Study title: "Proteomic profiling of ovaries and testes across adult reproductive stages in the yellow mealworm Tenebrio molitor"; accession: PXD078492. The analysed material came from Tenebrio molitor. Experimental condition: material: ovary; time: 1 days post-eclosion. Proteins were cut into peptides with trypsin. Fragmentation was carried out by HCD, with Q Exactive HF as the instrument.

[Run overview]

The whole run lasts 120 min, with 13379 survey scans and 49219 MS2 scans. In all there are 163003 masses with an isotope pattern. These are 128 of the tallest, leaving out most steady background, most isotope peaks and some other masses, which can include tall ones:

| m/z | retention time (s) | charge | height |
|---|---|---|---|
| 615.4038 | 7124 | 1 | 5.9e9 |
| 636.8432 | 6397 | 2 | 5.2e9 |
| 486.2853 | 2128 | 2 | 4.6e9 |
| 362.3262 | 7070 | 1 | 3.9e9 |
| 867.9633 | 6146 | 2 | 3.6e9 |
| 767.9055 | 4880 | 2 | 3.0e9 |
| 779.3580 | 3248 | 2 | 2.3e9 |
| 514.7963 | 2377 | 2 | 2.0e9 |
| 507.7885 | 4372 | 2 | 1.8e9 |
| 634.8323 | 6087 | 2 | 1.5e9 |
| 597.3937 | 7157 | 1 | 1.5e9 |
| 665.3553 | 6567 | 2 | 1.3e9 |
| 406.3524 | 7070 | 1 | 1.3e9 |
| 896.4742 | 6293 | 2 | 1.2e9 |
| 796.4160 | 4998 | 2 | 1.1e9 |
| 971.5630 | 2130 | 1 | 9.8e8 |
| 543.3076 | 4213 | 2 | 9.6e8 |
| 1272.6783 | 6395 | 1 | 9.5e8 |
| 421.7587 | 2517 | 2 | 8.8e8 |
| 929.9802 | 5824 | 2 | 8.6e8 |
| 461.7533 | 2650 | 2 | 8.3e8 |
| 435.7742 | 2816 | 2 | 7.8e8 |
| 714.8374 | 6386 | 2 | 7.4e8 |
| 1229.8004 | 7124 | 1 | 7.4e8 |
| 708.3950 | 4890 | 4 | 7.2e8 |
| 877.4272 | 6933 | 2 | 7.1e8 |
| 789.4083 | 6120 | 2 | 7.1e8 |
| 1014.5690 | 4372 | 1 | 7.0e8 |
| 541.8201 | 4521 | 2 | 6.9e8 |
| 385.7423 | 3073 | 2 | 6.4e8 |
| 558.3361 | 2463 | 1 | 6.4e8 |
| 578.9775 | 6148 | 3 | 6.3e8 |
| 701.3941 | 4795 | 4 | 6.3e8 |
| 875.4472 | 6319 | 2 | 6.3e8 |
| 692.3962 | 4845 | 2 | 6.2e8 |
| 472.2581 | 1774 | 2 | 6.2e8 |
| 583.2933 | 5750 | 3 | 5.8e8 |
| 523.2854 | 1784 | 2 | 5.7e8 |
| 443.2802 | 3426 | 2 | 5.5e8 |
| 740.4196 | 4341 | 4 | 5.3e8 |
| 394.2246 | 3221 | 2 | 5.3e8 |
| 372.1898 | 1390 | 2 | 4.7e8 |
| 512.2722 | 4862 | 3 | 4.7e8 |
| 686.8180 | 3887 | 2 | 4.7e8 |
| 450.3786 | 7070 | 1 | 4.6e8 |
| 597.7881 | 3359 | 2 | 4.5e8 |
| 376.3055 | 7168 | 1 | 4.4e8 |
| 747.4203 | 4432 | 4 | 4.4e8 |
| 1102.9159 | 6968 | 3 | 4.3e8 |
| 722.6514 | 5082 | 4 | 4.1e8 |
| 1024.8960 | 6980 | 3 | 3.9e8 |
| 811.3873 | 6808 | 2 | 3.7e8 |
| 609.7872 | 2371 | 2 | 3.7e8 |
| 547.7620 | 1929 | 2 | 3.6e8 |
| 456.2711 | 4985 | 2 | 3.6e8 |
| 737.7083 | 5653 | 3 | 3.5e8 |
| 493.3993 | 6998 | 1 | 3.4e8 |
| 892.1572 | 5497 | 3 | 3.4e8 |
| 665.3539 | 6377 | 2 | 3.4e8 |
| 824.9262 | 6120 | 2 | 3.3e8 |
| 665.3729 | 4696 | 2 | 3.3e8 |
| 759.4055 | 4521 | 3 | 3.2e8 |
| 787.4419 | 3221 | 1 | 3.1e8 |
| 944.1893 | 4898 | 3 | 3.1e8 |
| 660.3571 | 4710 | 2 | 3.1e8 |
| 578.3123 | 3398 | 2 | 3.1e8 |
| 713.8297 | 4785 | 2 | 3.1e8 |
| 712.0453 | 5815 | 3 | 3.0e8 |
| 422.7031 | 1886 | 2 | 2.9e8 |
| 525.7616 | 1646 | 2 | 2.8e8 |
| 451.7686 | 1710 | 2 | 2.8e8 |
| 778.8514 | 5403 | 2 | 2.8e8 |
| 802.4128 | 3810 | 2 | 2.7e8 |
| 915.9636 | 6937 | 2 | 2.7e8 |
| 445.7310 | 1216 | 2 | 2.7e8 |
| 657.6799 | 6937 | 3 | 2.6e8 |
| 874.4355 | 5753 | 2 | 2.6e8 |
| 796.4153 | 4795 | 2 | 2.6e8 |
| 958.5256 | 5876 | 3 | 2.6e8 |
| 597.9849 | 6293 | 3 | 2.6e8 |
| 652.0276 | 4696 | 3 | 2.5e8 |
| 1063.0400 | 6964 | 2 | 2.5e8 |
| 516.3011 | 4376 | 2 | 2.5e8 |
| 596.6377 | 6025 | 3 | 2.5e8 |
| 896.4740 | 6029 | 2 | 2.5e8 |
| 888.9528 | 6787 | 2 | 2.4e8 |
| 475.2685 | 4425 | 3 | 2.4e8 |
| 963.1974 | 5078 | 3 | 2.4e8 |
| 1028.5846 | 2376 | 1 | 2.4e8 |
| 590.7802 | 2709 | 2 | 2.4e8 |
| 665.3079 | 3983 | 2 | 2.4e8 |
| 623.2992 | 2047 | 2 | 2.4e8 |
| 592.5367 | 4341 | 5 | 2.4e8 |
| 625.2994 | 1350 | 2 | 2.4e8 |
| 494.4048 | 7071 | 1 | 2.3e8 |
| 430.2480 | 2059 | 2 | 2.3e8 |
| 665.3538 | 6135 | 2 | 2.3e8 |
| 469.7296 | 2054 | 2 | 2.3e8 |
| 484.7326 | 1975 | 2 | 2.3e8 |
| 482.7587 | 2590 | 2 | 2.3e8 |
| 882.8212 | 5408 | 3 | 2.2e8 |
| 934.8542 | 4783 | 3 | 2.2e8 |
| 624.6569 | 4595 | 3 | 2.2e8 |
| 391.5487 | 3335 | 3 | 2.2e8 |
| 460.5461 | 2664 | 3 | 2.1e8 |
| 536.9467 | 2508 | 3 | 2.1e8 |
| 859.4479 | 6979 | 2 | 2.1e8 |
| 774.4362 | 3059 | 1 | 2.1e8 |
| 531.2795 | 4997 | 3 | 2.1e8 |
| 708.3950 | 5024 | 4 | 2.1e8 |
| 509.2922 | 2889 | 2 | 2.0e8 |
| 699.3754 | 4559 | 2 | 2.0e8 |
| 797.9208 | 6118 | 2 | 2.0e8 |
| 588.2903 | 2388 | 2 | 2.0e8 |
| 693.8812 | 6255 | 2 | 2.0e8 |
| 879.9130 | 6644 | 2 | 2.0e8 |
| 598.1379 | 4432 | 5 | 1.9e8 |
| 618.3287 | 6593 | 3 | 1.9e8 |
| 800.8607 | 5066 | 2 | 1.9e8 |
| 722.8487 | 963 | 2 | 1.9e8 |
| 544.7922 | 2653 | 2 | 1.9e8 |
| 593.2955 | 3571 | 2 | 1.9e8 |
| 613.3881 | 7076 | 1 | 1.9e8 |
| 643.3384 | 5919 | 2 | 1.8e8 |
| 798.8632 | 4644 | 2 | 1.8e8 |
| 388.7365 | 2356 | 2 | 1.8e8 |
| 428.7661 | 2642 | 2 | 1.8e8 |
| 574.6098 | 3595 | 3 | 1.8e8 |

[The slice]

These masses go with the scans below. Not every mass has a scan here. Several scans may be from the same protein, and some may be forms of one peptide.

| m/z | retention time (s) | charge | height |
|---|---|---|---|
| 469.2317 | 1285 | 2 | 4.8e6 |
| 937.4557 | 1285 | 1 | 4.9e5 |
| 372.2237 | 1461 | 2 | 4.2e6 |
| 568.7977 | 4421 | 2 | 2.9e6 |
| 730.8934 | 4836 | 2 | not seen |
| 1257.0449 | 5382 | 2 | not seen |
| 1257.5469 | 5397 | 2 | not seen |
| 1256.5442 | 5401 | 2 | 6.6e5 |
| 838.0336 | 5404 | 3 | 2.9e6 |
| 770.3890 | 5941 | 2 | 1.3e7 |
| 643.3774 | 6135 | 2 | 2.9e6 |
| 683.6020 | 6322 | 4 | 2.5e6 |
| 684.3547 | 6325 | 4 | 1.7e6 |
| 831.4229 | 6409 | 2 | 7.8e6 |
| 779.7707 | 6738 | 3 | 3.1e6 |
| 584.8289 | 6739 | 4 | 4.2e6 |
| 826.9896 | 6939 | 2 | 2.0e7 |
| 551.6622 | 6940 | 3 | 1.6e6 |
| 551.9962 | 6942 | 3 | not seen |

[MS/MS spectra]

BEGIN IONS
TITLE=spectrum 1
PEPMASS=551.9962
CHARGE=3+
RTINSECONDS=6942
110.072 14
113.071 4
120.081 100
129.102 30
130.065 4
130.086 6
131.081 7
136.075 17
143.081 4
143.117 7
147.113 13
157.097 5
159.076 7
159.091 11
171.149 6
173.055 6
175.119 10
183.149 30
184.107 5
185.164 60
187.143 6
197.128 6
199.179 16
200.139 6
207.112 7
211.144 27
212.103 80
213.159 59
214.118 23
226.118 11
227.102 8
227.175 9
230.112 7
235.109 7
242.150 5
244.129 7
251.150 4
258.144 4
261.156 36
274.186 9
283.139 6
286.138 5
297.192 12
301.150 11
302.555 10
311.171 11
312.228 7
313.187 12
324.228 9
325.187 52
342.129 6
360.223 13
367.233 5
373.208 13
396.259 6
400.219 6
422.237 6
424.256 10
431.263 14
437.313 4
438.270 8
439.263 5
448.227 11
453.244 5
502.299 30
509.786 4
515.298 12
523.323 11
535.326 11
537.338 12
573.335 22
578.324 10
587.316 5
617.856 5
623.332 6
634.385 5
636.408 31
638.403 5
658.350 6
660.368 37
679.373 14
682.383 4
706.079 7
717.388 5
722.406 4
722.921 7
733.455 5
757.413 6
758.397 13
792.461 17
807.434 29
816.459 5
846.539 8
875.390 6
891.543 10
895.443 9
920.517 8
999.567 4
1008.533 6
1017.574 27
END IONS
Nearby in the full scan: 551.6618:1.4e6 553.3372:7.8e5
Candidate peptides:
1. LVVPNIPLFSAAAVNK with an M+1 precursor 0.99
What each peak is:
imm F: 120.081
y(1)-H2O: 129.102
y(1)-NH3: 130.086
y(2) 2+: 131.081
y(1): 147.113
a(2): 185.164
int SAA-H2O: 212.103
b(2): 213.159
int AAA: 214.118
int SAA: 230.112
int AAV: 242.150
y(2)-NH3: 244.129
y(2): 261.156
int SAAA: 301.150
int VPN: 311.171
b(3): 312.228
int AAAV: 313.187
int IPL: 324.228
int PNI: 325.187
y(3): 360.223
int PNIP: 422.237
int VPNI: 424.256
y(4): 431.263
int NIPL: 438.270
y(5): 502.299
b(5): 523.323
int PNIPL: 535.326
y(6): 573.335
int PLFSAA: 587.316
b(6): 636.408
y(7): 660.368
b(7): 733.455
y(8): 807.434
b(8): 846.539
y(9): 920.517
y(10)-H2O: 999.567
y(10): 1017.574

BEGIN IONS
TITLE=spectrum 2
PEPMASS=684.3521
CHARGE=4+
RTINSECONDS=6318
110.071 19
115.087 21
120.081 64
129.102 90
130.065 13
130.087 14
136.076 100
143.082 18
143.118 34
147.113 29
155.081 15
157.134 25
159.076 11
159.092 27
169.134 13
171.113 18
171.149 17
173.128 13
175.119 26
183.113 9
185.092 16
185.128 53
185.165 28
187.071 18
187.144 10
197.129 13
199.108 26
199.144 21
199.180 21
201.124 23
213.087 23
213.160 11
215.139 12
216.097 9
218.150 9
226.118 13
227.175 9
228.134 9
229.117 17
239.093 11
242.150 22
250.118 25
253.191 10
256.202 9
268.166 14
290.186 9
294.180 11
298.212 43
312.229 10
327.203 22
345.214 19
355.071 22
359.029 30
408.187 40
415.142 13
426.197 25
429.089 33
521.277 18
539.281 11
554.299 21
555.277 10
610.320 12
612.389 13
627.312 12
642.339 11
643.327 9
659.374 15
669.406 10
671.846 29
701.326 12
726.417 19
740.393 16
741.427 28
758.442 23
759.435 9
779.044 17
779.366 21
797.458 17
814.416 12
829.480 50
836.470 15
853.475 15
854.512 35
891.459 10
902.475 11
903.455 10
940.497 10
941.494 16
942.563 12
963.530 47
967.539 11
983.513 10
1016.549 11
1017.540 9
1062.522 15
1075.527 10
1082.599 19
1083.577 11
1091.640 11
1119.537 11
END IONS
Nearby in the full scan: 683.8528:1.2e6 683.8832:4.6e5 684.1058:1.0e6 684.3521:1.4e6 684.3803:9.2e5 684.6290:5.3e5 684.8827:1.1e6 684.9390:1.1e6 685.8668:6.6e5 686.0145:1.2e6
Candidate peptides:
1. LAIVPDSDSYYMWVKPSPKPYFK with an M+3 precursor 0.90
What each peak is:
imm F: 120.081
y(1)-H2O: 129.102
y(1)-NH3: 130.087
imm Y: 136.076
y(1): 147.113
a(2): 157.134
imm W: 159.092
b(2): 185.128
y(5) 3+: 228.134
y(2): 294.180
b(3): 298.212
y(4): 554.299
y(19) 3+: 779.044
y(8): 963.530
y(9): 1091.640
y(18) 2+: 1119.537

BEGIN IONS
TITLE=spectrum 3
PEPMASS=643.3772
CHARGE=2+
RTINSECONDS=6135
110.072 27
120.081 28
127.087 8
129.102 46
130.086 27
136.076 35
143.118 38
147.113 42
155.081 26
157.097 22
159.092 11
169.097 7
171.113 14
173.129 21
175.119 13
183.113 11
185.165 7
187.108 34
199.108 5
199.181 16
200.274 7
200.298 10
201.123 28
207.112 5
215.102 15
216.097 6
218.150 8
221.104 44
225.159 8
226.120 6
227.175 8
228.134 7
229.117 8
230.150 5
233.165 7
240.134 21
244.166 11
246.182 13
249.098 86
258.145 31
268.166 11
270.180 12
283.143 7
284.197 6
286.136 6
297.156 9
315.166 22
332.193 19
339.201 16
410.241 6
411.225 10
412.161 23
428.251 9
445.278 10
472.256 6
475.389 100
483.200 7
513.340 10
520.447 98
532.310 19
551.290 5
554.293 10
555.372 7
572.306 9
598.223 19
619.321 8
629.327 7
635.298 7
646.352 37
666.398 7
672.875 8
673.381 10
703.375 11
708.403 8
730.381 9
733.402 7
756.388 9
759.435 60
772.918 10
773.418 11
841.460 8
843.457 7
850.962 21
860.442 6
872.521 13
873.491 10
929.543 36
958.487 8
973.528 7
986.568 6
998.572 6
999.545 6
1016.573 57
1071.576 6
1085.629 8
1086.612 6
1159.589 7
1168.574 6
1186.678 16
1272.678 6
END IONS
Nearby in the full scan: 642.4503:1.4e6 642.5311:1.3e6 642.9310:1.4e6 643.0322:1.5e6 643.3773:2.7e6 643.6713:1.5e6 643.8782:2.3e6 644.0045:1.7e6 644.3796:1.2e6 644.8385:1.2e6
Candidate peptides:
1. VGLSGLLNSLNAK 0.99
What each peak is:
a(2): 129.102
y(1)-NH3: 130.086
y(1): 147.113
b(2): 157.097
y(2)-NH3: 201.123
y(2): 218.150
int GLS-H2O: 240.134
int GLS: 258.145
b(3): 270.180
int GLL: 284.197
y(3)-NH3: 315.166
y(3): 332.193
b(4)-H2O: 339.201
y(4)-NH3: 428.251
y(4): 445.278
y(5): 532.310
y(6)-NH3: 629.327
y(6): 646.352
y(7): 759.435
y(8): 872.521
y(9): 929.543
y(10)-H2O: 998.572
y(10)-NH3: 999.545
y(10): 1016.573
y(12): 1186.678

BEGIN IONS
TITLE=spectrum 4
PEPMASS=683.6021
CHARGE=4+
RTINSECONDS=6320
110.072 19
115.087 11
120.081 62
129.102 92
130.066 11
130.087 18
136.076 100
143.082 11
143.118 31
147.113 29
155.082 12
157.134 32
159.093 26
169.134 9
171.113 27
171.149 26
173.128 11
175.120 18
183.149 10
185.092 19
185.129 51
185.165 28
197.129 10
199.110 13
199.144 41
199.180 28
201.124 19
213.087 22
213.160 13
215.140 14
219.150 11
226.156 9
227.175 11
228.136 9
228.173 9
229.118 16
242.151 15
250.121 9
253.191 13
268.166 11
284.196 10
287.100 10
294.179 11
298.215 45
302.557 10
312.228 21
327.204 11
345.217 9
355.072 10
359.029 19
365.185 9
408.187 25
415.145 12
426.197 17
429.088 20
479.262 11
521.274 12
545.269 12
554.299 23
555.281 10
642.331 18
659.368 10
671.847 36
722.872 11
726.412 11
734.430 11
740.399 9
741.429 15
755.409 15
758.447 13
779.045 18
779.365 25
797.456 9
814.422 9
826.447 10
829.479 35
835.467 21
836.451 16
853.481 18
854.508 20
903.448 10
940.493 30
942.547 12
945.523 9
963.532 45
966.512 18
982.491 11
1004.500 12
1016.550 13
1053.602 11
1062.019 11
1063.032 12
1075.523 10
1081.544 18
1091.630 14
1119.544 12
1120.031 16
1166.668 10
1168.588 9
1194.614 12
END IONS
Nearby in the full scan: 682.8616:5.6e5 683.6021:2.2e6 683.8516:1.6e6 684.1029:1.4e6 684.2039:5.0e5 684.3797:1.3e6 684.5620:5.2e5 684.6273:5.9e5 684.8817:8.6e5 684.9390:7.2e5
Candidate peptides:
1. LAIVPDSDSYYMWVKPSPKPYFK 0.99
What each peak is:
imm F: 120.081
y(1)-H2O: 129.102
y(1)-NH3: 130.087
imm Y: 136.076
y(1): 147.113
a(2): 157.134
imm W: 159.093
b(2): 185.129
y(5) 3+: 228.136
int AIV: 284.196
y(2): 294.179
b(3): 298.215
int PDSD: 415.145
y(4): 554.299
y(19) 3+: 779.045
y(8)-H2O: 945.523
y(8): 963.532
y(17) 2+: 1062.019
y(9): 1091.630
y(18) 2+: 1119.544

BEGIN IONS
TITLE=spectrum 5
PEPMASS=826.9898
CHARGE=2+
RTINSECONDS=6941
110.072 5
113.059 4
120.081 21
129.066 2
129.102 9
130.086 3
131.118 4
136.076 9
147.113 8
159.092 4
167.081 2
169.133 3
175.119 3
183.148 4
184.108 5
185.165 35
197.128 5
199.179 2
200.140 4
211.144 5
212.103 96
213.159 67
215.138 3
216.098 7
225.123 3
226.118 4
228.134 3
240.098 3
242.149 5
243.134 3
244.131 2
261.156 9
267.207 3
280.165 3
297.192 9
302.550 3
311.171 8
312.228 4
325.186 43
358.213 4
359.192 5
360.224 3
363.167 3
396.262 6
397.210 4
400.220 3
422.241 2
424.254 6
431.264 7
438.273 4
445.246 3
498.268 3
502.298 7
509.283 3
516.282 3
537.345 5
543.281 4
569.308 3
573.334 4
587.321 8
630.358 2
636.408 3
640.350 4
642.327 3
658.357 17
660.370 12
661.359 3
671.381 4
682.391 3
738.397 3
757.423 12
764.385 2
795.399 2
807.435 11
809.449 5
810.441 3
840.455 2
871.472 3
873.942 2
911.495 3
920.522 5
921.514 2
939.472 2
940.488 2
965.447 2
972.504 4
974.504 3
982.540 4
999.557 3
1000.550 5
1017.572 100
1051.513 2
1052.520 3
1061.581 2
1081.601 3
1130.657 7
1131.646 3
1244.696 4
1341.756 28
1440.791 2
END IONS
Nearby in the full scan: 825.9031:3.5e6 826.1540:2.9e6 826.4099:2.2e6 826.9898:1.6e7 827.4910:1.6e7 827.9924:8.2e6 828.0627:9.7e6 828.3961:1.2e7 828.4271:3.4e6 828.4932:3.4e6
Candidate peptides:
1. LVVPNIPLFSAAAVNK 0.99
What each peak is:
imm F: 120.081
y(1)-H2O: 129.102
y(1)-NH3: 130.086
y(1): 147.113
int VP-CO: 169.133
int IP-CO: 183.148
int PN-CO: 184.108
a(2): 185.165
int VP: 197.128
int NI-CO: 200.140
int IP: 211.144
int PN: 212.103
b(2): 213.159
int NI: 228.134
int AAV: 242.149
y(2)-NH3: 244.131
y(2): 261.156
int VPN: 311.171
b(3): 312.228
int PNI: 325.186
int PLF: 358.213
y(3): 360.224
int PNIP: 422.241
int VPNI: 424.254
y(4): 431.264
int NIPL: 438.273
int PLFS: 445.246
y(5): 502.298
int PLFSA: 516.282
y(6): 573.334
int PLFSAA: 587.321
b(6): 636.408
y(7): 660.370
y(13) 2+: 671.381
int PNIPLF: 682.391
y(8): 807.435
y(9): 920.522
y(10)-H2O: 999.557
y(10)-NH3: 1000.550
y(10): 1017.572
y(11): 1130.657
y(12): 1244.696
y(13): 1341.756

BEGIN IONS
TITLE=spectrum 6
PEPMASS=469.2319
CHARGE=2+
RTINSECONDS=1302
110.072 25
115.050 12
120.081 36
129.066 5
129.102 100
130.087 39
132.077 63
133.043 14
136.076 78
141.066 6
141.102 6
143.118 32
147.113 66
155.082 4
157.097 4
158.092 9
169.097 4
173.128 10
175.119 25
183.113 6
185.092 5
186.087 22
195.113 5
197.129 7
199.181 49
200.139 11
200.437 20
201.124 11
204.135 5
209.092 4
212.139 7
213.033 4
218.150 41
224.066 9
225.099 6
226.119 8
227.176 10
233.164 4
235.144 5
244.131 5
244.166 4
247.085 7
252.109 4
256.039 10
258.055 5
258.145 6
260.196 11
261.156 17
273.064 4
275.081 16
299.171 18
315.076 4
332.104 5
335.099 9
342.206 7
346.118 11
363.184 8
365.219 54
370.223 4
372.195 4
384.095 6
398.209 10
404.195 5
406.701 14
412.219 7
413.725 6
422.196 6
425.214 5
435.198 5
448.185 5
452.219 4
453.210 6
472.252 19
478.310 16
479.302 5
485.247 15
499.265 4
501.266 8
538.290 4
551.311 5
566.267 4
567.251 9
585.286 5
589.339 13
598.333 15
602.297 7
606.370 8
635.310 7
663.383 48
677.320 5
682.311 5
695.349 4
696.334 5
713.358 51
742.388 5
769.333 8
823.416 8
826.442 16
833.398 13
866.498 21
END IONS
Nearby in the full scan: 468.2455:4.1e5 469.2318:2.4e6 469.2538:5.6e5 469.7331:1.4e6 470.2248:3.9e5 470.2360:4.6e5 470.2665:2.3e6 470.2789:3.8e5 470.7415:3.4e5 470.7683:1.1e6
Candidate peptides:
1. NC[+57.0215]GQIFAK 0.99
What each peak is:
imm F: 120.081
y(1)-H2O: 129.102
y(1)-NH3: 130.087
imm C(cam): 133.043
y(1): 147.113
y(2)-H2O: 200.139
y(2)-NH3: 201.124
y(2): 218.150
a(2): 247.085
b(2)-NH3: 258.055
b(2): 275.081
int GQI: 299.171
b(3)-NH3: 315.076
b(3): 332.104
int C[+57.0215]GQ: 346.118
y(3): 365.219
y(4): 478.310
y(5)-NH3: 589.339
y(5): 606.370
y(6): 663.383
y(7): 823.416

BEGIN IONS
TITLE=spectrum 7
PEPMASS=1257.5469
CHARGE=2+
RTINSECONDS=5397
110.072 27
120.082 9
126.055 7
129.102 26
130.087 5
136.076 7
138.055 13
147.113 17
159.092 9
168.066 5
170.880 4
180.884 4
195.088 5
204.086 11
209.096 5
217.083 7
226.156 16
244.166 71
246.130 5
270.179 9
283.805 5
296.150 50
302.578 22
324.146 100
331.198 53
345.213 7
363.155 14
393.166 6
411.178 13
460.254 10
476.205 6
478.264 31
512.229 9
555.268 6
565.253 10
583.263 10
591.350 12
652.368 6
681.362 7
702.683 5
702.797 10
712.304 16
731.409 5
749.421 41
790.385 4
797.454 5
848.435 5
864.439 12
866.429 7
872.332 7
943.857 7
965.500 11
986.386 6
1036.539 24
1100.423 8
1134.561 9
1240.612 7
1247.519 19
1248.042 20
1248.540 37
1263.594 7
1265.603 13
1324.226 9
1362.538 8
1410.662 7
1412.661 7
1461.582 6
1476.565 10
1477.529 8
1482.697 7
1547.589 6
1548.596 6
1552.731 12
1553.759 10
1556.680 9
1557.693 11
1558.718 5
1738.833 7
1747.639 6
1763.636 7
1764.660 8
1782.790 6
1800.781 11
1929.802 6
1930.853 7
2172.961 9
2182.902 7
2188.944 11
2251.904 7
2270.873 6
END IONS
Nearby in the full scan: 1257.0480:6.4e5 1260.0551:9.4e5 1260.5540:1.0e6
Candidate peptides:
1. HWSTAEC[+57.0215]NNFNDATDGTIFSPK with an M+2 precursor 0.99
What each peak is:
imm H: 110.072
imm F: 120.082
y(1)-H2O: 129.102
y(1)-NH3: 130.087
y(1): 147.113
imm W: 159.092
int TD: 217.083
y(2)-H2O: 226.156
y(2): 244.166
a(2): 296.150
b(2): 324.146
y(3): 331.198
b(3)-H2O: 393.166
b(3): 411.178
y(4)-H2O: 460.254
y(4): 478.264
b(4): 512.229
a(5): 555.268
b(5)-H2O: 565.253
b(5): 583.263
y(5): 591.350
b(6): 712.304
y(7)-H2O: 731.409
y(7): 749.421
y(8): 864.439
b(7): 872.332
y(9): 965.500
b(8): 986.386
y(10): 1036.539
b(9): 1100.423
prec-NH3 2+: 1248.042
prec-NH3 2+ 13C: 1248.540
y(12): 1265.603
y(13): 1412.661
b(12): 1476.565
b(13): 1547.589
b(13) 13C: 1548.596
y(16)-H2O: 1782.790
y(16): 1800.781
y(17): 1929.802
y(20): 2188.944
b(20)-NH3: 2251.904

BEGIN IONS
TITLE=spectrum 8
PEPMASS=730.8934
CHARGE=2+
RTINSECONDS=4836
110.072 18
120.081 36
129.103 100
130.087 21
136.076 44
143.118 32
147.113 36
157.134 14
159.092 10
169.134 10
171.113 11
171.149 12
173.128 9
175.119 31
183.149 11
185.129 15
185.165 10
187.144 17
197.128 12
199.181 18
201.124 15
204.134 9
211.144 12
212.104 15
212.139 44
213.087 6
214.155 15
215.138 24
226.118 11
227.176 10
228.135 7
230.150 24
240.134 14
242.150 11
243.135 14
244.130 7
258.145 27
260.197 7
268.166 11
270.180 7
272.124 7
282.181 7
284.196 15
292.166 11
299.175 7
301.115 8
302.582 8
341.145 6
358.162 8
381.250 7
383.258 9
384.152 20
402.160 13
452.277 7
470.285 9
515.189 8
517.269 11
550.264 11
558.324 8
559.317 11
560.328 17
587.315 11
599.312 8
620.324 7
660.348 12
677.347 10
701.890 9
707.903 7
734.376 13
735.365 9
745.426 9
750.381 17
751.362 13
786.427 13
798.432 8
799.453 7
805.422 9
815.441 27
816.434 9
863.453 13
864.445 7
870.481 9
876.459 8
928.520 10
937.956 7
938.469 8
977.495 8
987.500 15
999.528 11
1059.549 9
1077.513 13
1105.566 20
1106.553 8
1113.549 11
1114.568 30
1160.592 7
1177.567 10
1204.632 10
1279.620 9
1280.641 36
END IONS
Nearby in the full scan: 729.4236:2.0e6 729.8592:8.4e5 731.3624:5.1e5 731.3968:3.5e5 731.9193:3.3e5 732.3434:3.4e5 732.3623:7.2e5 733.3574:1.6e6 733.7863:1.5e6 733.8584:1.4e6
Candidate peptides:
1. LGIVDEVNGESSLK with an M+1 precursor 0.80
What each peak is:
y(1)-H2O: 129.103
y(1)-NH3: 130.087
a(2): 143.118
y(1): 147.113
b(2): 171.113
y(2): 260.197
b(3): 284.196
y(6): 620.324
y(7): 734.376
y(8)-H2O: 815.441
y(10): 1077.513
b(11): 1113.549

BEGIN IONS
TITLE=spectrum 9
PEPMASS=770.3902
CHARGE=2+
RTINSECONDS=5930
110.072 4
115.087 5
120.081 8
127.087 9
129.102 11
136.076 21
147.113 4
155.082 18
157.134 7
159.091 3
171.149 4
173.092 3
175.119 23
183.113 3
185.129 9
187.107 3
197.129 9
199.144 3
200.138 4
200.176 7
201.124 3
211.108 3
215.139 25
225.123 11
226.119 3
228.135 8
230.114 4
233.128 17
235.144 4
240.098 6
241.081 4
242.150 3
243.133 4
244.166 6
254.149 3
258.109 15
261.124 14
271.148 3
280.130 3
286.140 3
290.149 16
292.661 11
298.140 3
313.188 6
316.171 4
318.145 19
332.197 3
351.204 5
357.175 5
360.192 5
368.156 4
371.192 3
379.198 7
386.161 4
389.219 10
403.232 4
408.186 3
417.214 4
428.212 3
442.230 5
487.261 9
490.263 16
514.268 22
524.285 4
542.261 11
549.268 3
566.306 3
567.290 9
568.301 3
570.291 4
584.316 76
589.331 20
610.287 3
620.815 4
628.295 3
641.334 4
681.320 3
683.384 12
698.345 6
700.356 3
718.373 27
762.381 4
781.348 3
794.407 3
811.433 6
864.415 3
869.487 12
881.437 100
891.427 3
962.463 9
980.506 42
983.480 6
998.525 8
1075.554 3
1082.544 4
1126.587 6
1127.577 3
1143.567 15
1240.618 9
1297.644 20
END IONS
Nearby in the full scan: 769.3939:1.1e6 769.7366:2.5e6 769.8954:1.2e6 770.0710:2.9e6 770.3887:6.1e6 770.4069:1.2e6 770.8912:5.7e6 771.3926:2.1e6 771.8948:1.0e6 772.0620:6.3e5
Candidate peptides:
1. ELGPYVYEVSLDR 0.99
What each peak is:
int GP-CO: 127.087
imm Y: 136.076
int GP: 155.082
y(1): 175.119
int SL-H2O: 183.113
int VS: 187.107
int SL: 201.124
a(2): 215.139
b(2)-H2O: 225.123
int PY-CO: 233.128
b(2): 243.133
int PY: 261.124
y(2): 290.149
int GPY: 318.145
int PYV: 360.192
b(4)-H2O: 379.198
y(3): 403.232
int GPYV: 417.214
y(4): 490.263
b(5)-H2O: 542.261
y(5): 589.331
y(10) 2+: 620.815
b(6)-H2O: 641.334
y(6)-H2O: 700.356
y(6): 718.373
y(7)-NH3: 864.415
y(7): 881.437
y(8): 980.506
y(9): 1143.567
y(10): 1240.618
y(11): 1297.644

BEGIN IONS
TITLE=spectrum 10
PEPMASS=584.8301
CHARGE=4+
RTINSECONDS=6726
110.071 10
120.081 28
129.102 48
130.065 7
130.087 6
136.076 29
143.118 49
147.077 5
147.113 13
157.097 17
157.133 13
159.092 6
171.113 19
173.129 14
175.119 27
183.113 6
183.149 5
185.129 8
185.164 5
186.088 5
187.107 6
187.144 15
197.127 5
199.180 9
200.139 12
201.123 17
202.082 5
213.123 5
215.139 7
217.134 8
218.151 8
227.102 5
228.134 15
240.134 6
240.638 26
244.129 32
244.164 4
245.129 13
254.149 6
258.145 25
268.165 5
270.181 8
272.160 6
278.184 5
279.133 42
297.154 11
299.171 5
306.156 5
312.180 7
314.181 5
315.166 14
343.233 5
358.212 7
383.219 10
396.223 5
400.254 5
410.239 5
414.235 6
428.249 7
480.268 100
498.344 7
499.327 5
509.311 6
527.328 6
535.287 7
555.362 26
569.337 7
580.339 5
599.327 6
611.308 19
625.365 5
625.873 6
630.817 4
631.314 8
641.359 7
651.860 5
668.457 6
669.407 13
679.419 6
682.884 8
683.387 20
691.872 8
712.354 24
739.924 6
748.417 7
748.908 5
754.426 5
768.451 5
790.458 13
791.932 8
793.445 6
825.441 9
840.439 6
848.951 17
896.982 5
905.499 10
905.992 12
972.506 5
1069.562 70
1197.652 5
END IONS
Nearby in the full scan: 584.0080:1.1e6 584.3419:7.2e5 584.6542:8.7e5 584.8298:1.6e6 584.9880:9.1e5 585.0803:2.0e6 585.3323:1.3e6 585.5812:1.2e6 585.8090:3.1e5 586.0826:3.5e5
Against scan 3, this peptide measures about 1050.55 Da heavier. Shared peaks include that scan's b(2) and b(3). Moved by the same mass: that scan's y(1) to 1197.652 (y(10) here).
Candidate peptides:
1. VGLSGLLNSLNAKPFLTMPAHR 0.99
What each peak is:
imm H: 110.071
imm F: 120.081
a(2): 129.102
int GL-CO: 143.118
b(2): 157.097
int GL: 171.113
int LS-CO: 173.129
y(1): 175.119
int LS-H2O: 183.113
int NA: 186.088
int LT-CO: 187.144
int LT-H2O: 197.127
int AK: 200.139
int LS: 201.123
int NS: 202.082
int LT: 215.139
int PF-CO: 217.134
int LN: 228.134
int GLS-H2O: 240.134
y(4) 2+: 240.638
int PF: 245.129
int GLS: 258.145
b(3): 270.181
int LNS-H2O: 297.154
int LNA: 299.171
y(5) 2+: 306.156
y(2): 312.180
int NAK: 314.181
int LNS: 315.166
int PFL: 358.212
y(3): 383.219
b(5)-H2O: 396.223
b(5): 414.235
int LLNS: 428.249
y(4): 480.268
a(6): 499.327
b(6)-H2O: 509.311
b(6): 527.328
y(9) 2+: 535.287
y(10) 2+: 599.327
y(5): 611.308
b(13)-H2O 2+: 625.365
y(12) 2+: 691.872
y(6): 712.354
y(13) 2+: 748.417
y(14) 2+: 791.932
y(7): 825.441
y(15)-NH3 2+: 840.439
y(15) 2+: 848.951
y(16)-NH3 2+: 896.982
y(16) 2+: 905.499
y(8): 972.506
y(9): 1069.562
y(10): 1197.652

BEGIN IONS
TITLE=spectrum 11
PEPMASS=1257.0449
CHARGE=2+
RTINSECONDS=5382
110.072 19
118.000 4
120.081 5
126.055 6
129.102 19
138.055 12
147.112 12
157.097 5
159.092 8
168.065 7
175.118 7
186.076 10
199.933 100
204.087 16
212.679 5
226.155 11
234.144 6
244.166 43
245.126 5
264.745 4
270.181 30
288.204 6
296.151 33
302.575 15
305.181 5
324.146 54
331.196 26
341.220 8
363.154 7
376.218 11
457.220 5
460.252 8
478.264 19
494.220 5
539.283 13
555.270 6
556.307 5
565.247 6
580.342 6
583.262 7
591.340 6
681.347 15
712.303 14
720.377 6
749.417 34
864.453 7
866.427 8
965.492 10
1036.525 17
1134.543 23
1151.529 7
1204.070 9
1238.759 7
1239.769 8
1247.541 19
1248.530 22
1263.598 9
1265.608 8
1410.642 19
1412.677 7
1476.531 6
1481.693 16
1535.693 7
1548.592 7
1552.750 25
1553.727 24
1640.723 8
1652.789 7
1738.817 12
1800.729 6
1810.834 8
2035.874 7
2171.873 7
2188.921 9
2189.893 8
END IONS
Candidate peptides:
1. HWSTAEC[+57.0215]NNFNDATDGTIFSPK with an M+1 precursor 0.95
What each peak is:
imm H: 110.072
imm F: 120.081
y(1)-H2O: 129.102
y(1): 147.112
imm W: 159.092
y(2)-H2O: 226.155
y(2): 244.166
a(2): 296.151
b(2): 324.146
y(3): 331.196
y(4)-H2O: 460.252
y(4): 478.264
b(4)-H2O: 494.220
b(5)-H2O: 565.247
b(5): 583.262
y(5): 591.340
b(6): 712.303
y(7): 749.417
y(8): 864.453
y(9): 965.492
y(10): 1036.525
y(11)-NH3: 1134.543
prec-H2O 2+: 1247.541
y(12): 1265.608
y(13): 1412.677
b(12): 1476.531
y(15): 1640.723
y(20): 2188.921

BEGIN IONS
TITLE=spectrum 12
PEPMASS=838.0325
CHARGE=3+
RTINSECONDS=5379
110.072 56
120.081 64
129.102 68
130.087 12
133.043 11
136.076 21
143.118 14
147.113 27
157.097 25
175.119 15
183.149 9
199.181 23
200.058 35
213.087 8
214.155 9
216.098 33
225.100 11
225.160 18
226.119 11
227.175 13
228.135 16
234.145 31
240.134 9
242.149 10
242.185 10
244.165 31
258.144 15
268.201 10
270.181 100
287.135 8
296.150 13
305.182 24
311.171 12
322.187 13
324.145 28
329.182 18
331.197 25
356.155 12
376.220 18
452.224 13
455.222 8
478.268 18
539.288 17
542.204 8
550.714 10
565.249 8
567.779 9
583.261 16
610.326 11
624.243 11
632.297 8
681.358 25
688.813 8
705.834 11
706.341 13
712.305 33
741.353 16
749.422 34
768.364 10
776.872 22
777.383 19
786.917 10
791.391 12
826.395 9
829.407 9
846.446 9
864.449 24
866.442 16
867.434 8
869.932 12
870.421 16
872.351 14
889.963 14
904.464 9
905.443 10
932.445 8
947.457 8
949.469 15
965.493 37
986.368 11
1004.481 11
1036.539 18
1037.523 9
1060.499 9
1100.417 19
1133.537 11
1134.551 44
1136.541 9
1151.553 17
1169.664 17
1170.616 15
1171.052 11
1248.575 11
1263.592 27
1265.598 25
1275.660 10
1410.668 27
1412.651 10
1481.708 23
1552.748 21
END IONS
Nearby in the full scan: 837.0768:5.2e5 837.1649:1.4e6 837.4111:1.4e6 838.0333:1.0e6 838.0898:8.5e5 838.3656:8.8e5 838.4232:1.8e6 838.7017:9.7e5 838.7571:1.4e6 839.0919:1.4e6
Candidate peptides:
1. HWSTAEC[+57.0215]NNFNDATDGTIFSPK 0.99
What each peak is:
imm H: 110.072
imm F: 120.081
y(1)-H2O: 129.102
y(1)-NH3: 130.087
imm C(cam): 133.043
y(1): 147.113
y(3)-H2O 2+: 157.097
y(2): 244.165
a(2): 296.150
b(2): 324.145
y(3): 331.197
y(4): 478.268
b(9)-NH3 2+: 542.204
b(9) 2+: 550.714
b(5)-H2O: 565.249
y(11)-NH3 2+: 567.779
b(5): 583.261
b(10) 2+: 624.243
b(6): 712.305
y(7): 749.422
y(8)-H2O: 846.446
y(8): 864.449
y(9): 965.493
b(8): 986.368
y(10): 1036.539
b(9): 1100.417
y(11)-H2O: 1133.537
y(11): 1151.553
y(12)-NH3: 1248.575
y(12): 1265.598
y(13): 1412.651

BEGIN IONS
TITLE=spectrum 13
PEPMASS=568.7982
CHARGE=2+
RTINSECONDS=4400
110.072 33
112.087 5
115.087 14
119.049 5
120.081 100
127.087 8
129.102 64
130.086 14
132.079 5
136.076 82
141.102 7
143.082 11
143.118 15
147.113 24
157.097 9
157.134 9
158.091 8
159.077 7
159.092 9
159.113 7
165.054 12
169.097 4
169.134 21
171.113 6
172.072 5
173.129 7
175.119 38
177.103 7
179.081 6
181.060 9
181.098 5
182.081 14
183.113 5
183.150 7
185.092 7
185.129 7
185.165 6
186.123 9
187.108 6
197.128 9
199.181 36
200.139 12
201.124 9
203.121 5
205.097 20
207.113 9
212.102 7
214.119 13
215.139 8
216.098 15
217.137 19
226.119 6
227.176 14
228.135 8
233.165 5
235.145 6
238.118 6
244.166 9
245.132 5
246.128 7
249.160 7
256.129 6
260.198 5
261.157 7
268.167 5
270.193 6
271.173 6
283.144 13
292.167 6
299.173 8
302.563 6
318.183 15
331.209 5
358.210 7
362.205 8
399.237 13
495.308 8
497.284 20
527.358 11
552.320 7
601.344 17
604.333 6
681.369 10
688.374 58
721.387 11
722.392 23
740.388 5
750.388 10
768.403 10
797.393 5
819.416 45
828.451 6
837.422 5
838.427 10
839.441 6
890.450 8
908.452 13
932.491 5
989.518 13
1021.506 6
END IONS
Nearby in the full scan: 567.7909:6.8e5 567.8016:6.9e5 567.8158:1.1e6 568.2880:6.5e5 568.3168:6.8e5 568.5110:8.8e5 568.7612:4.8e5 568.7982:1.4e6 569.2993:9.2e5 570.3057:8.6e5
Candidate peptides:
1. FGLMSGNVGVR 0.98
What each peak is:
imm R-NH3: 112.087
imm F: 120.081
y(1)-NH3: 158.091
y(1): 175.119
a(2): 177.103
b(2): 205.097
b(3): 318.183
y(3): 331.209
y(6): 601.344
y(7): 688.374
y(8): 819.416
y(9): 932.491
y(10): 989.518

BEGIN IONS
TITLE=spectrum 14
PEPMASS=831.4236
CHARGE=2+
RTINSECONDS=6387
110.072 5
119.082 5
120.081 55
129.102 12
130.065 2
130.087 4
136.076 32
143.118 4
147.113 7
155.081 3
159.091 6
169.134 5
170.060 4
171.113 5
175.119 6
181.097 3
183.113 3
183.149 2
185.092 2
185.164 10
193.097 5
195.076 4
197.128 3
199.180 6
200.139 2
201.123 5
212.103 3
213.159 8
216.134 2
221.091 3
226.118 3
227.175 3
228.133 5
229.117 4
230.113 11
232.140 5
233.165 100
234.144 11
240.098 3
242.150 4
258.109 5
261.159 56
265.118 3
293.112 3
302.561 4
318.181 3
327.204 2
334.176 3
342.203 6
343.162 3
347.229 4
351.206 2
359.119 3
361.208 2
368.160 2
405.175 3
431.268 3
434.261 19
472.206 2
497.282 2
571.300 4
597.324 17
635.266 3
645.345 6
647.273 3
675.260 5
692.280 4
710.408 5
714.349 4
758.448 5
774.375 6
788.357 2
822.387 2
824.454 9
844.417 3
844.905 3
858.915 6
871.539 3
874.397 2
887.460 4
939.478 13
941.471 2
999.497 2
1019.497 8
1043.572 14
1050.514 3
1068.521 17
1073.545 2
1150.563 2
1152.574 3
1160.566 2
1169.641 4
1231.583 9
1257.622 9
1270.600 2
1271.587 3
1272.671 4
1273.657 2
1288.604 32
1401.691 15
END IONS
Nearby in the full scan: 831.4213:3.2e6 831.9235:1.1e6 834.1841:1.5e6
Candidate peptides:
1. FIIGYEDNLYSLSK 0.99
What each peak is:
imm F: 120.081
y(1)-H2O: 129.102
y(1)-NH3: 130.087
imm Y: 136.076
int IG-CO: 143.118
y(1): 147.113
int IG: 171.113
int SL-H2O: 183.113
int GY-CO: 193.097
int II-CO: 199.180
int NL-CO: 200.139
int SL: 201.123
y(2)-H2O: 216.134
int GY: 221.091
int II: 227.175
int NL: 228.133
a(2): 233.165
y(2): 234.144
b(2): 261.159
int YE-CO: 265.118
int YE: 293.112
int IGY: 334.176
int DNL: 343.162
y(3): 347.229
int EDN: 359.119
b(4): 431.268
y(4): 434.261
int EDNL: 472.206
y(5): 597.324
y(6): 710.408
y(7): 824.454
y(8): 939.478
y(9)-H2O: 1050.514
y(9): 1068.521
y(10): 1231.583
y(11)-H2O: 1270.600
y(11)-NH3: 1271.587
y(11): 1288.604
y(12): 1401.691

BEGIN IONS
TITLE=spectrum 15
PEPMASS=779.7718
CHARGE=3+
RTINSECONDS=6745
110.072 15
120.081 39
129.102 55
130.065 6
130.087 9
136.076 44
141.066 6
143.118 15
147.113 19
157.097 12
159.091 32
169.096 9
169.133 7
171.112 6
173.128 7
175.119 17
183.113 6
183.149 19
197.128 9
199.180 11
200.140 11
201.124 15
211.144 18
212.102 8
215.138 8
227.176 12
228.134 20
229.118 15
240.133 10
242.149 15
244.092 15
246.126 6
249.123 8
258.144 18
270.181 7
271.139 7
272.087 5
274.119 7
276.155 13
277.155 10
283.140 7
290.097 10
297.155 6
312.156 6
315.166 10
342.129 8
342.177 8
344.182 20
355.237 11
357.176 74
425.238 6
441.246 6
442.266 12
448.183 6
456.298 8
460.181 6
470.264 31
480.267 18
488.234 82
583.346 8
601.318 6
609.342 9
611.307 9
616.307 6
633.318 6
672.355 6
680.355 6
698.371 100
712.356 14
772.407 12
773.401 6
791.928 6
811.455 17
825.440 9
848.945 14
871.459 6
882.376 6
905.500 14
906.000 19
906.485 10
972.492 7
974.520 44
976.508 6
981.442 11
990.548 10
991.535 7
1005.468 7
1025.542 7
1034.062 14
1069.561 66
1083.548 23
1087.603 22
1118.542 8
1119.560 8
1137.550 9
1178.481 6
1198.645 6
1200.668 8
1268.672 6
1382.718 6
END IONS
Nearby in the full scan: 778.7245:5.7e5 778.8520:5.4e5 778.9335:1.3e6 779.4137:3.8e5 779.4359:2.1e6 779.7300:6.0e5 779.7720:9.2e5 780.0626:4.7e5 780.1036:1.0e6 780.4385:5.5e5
Candidate peptides:
1. VGLSGLLNSLNAKPFLTMPAHR with an M+1 precursor 0.99
What each peak is:
imm H: 110.072
imm F: 120.081
a(2): 129.102
b(2): 157.097
y(1): 175.119
int GLS-H2O: 240.133
int GLS: 258.144
b(3): 270.181
int LNS-H2O: 297.155
int LNS: 315.166
y(4): 480.267
y(5): 611.307
y(6): 712.356
y(14) 2+: 791.928
y(7): 825.440
y(15) 2+: 848.945
y(16) 2+: 905.500
y(16) 2+ 13C: 906.000
y(18) 2+: 990.548
y(19)-NH3 2+: 1025.542
y(19) 2+: 1034.062
y(9): 1069.561

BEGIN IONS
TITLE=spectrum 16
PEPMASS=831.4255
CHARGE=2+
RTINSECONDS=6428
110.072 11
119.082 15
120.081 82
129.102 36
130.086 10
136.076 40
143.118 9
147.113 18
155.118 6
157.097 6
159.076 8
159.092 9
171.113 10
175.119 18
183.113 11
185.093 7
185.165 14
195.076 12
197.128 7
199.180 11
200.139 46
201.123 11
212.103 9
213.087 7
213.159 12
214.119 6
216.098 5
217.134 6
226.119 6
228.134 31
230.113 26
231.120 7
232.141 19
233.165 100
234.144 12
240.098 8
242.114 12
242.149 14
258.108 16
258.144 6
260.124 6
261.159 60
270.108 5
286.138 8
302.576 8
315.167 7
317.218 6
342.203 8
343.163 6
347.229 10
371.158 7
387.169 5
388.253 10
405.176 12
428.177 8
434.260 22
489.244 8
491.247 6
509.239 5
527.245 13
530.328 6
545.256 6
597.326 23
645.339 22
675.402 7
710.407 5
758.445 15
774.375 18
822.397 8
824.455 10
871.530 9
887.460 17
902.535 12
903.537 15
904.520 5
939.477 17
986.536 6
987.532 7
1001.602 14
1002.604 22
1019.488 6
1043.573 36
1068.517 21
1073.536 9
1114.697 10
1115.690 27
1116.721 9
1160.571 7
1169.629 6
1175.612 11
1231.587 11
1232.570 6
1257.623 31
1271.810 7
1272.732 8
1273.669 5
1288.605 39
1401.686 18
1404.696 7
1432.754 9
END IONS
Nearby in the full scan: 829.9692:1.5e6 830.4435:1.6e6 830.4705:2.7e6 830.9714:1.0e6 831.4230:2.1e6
Same precursor as scan 14. The peaks in common include that scan's y(5), y(6), y(7), y(8), y(9), y(10), y(11) and y(12).
Candidate peptides:
1. FIIGYEDNLYSLSK 0.99
What each peak is:
imm F: 120.081
y(1)-H2O: 129.102
y(1)-NH3: 130.086
imm Y: 136.076
y(1): 147.113
a(2): 233.165
y(2): 234.144
b(2): 261.159
int DNL: 343.163
y(3): 347.229
y(4): 434.260
y(5): 597.326
y(6): 710.407
y(7): 824.455
y(8): 939.477
y(9): 1068.517
y(10): 1231.587
y(11): 1288.605
y(12): 1401.686
Likely also present: TGTEGVIVNISSIAGIK (2+, m/z 829.97): b(2) 159.076, b(3) 260.124, y(3) 317.218, y(4) 388.253, b(6) 545.256, y(7) 675.402, y(9) 902.535, y(10) 1001.602

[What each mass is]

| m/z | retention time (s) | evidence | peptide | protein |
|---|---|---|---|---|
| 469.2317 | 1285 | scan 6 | NC[+57.0215]GQIFAK | Scavenger receptor class B member 1 (A0A8J6H772) |
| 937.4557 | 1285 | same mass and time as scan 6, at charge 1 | NC[+57.0215]GQIFAK | Scavenger receptor class B member 1 (A0A8J6H772) |
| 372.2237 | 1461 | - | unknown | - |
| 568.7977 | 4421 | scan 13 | FGLMSGNVGVR | Scavenger receptor class B member 1 (A0A8J6H772) |
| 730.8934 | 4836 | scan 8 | LGIVDEVNGESSLK with an M+1 precursor (uncertain) | Scavenger receptor class B member 1 (A0A8J6H772), if the peptide is right |
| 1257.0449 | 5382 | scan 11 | HWSTAEC[+57.0215]NNFNDATDGTIFSPK with an M+1 precursor | Scavenger receptor class B member 1 (A0A8J6H772) |
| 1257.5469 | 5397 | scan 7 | HWSTAEC[+57.0215]NNFNDATDGTIFSPK with an M+2 precursor | Scavenger receptor class B member 1 (A0A8J6H772) |
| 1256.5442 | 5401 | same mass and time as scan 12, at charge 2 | HWSTAEC[+57.0215]NNFNDATDGTIFSPK | Scavenger receptor class B member 1 (A0A8J6H772) |
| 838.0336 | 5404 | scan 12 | HWSTAEC[+57.0215]NNFNDATDGTIFSPK | Scavenger receptor class B member 1 (A0A8J6H772) |
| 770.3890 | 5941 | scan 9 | ELGPYVYEVSLDR | Scavenger receptor class B member 1 (A0A8J6H772) |
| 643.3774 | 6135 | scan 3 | VGLSGLLNSLNAK | Scavenger receptor class B member 1 (A0A8J6H772) |
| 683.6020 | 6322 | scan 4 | LAIVPDSDSYYMWVKPSPKPYFK | Scavenger receptor class B member 1 (A0A8J6H772) |
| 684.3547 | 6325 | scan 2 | LAIVPDSDSYYMWVKPSPKPYFK with an M+3 precursor | Scavenger receptor class B member 1 (A0A8J6H772) |
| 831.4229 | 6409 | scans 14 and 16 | FIIGYEDNLYSLSK | Scavenger receptor class B member 1 (A0A8J6H772) |
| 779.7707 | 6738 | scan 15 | VGLSGLLNSLNAKPFLTMPAHR with an M+1 precursor | Scavenger receptor class B member 1 (A0A8J6H772) |
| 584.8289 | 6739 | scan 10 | VGLSGLLNSLNAKPFLTMPAHR | Scavenger receptor class B member 1 (A0A8J6H772) |
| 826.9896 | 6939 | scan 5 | LVVPNIPLFSAAAVNK | Scavenger receptor class B member 1 (A0A8J6H772) |
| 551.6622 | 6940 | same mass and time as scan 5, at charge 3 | LVVPNIPLFSAAAVNK | Scavenger receptor class B member 1 (A0A8J6H772) |
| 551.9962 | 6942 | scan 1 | LVVPNIPLFSAAAVNK with an M+1 precursor | Scavenger receptor class B member 1 (A0A8J6H772) |

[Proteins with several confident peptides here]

- Scans 1, 2, 3, 4, 5, 6, 7, 9, 10, 11, 12, 13, 14, 15 and 16: 9 peptides of Scavenger receptor class B member 1 (GEV33_013667, A0A8J6H772). These scans cover residues 23-30, 93-115, 139-151, 185-200, 208-243, 257-267 and 297-318 of its 550 residues. Scan 8 may belong here too.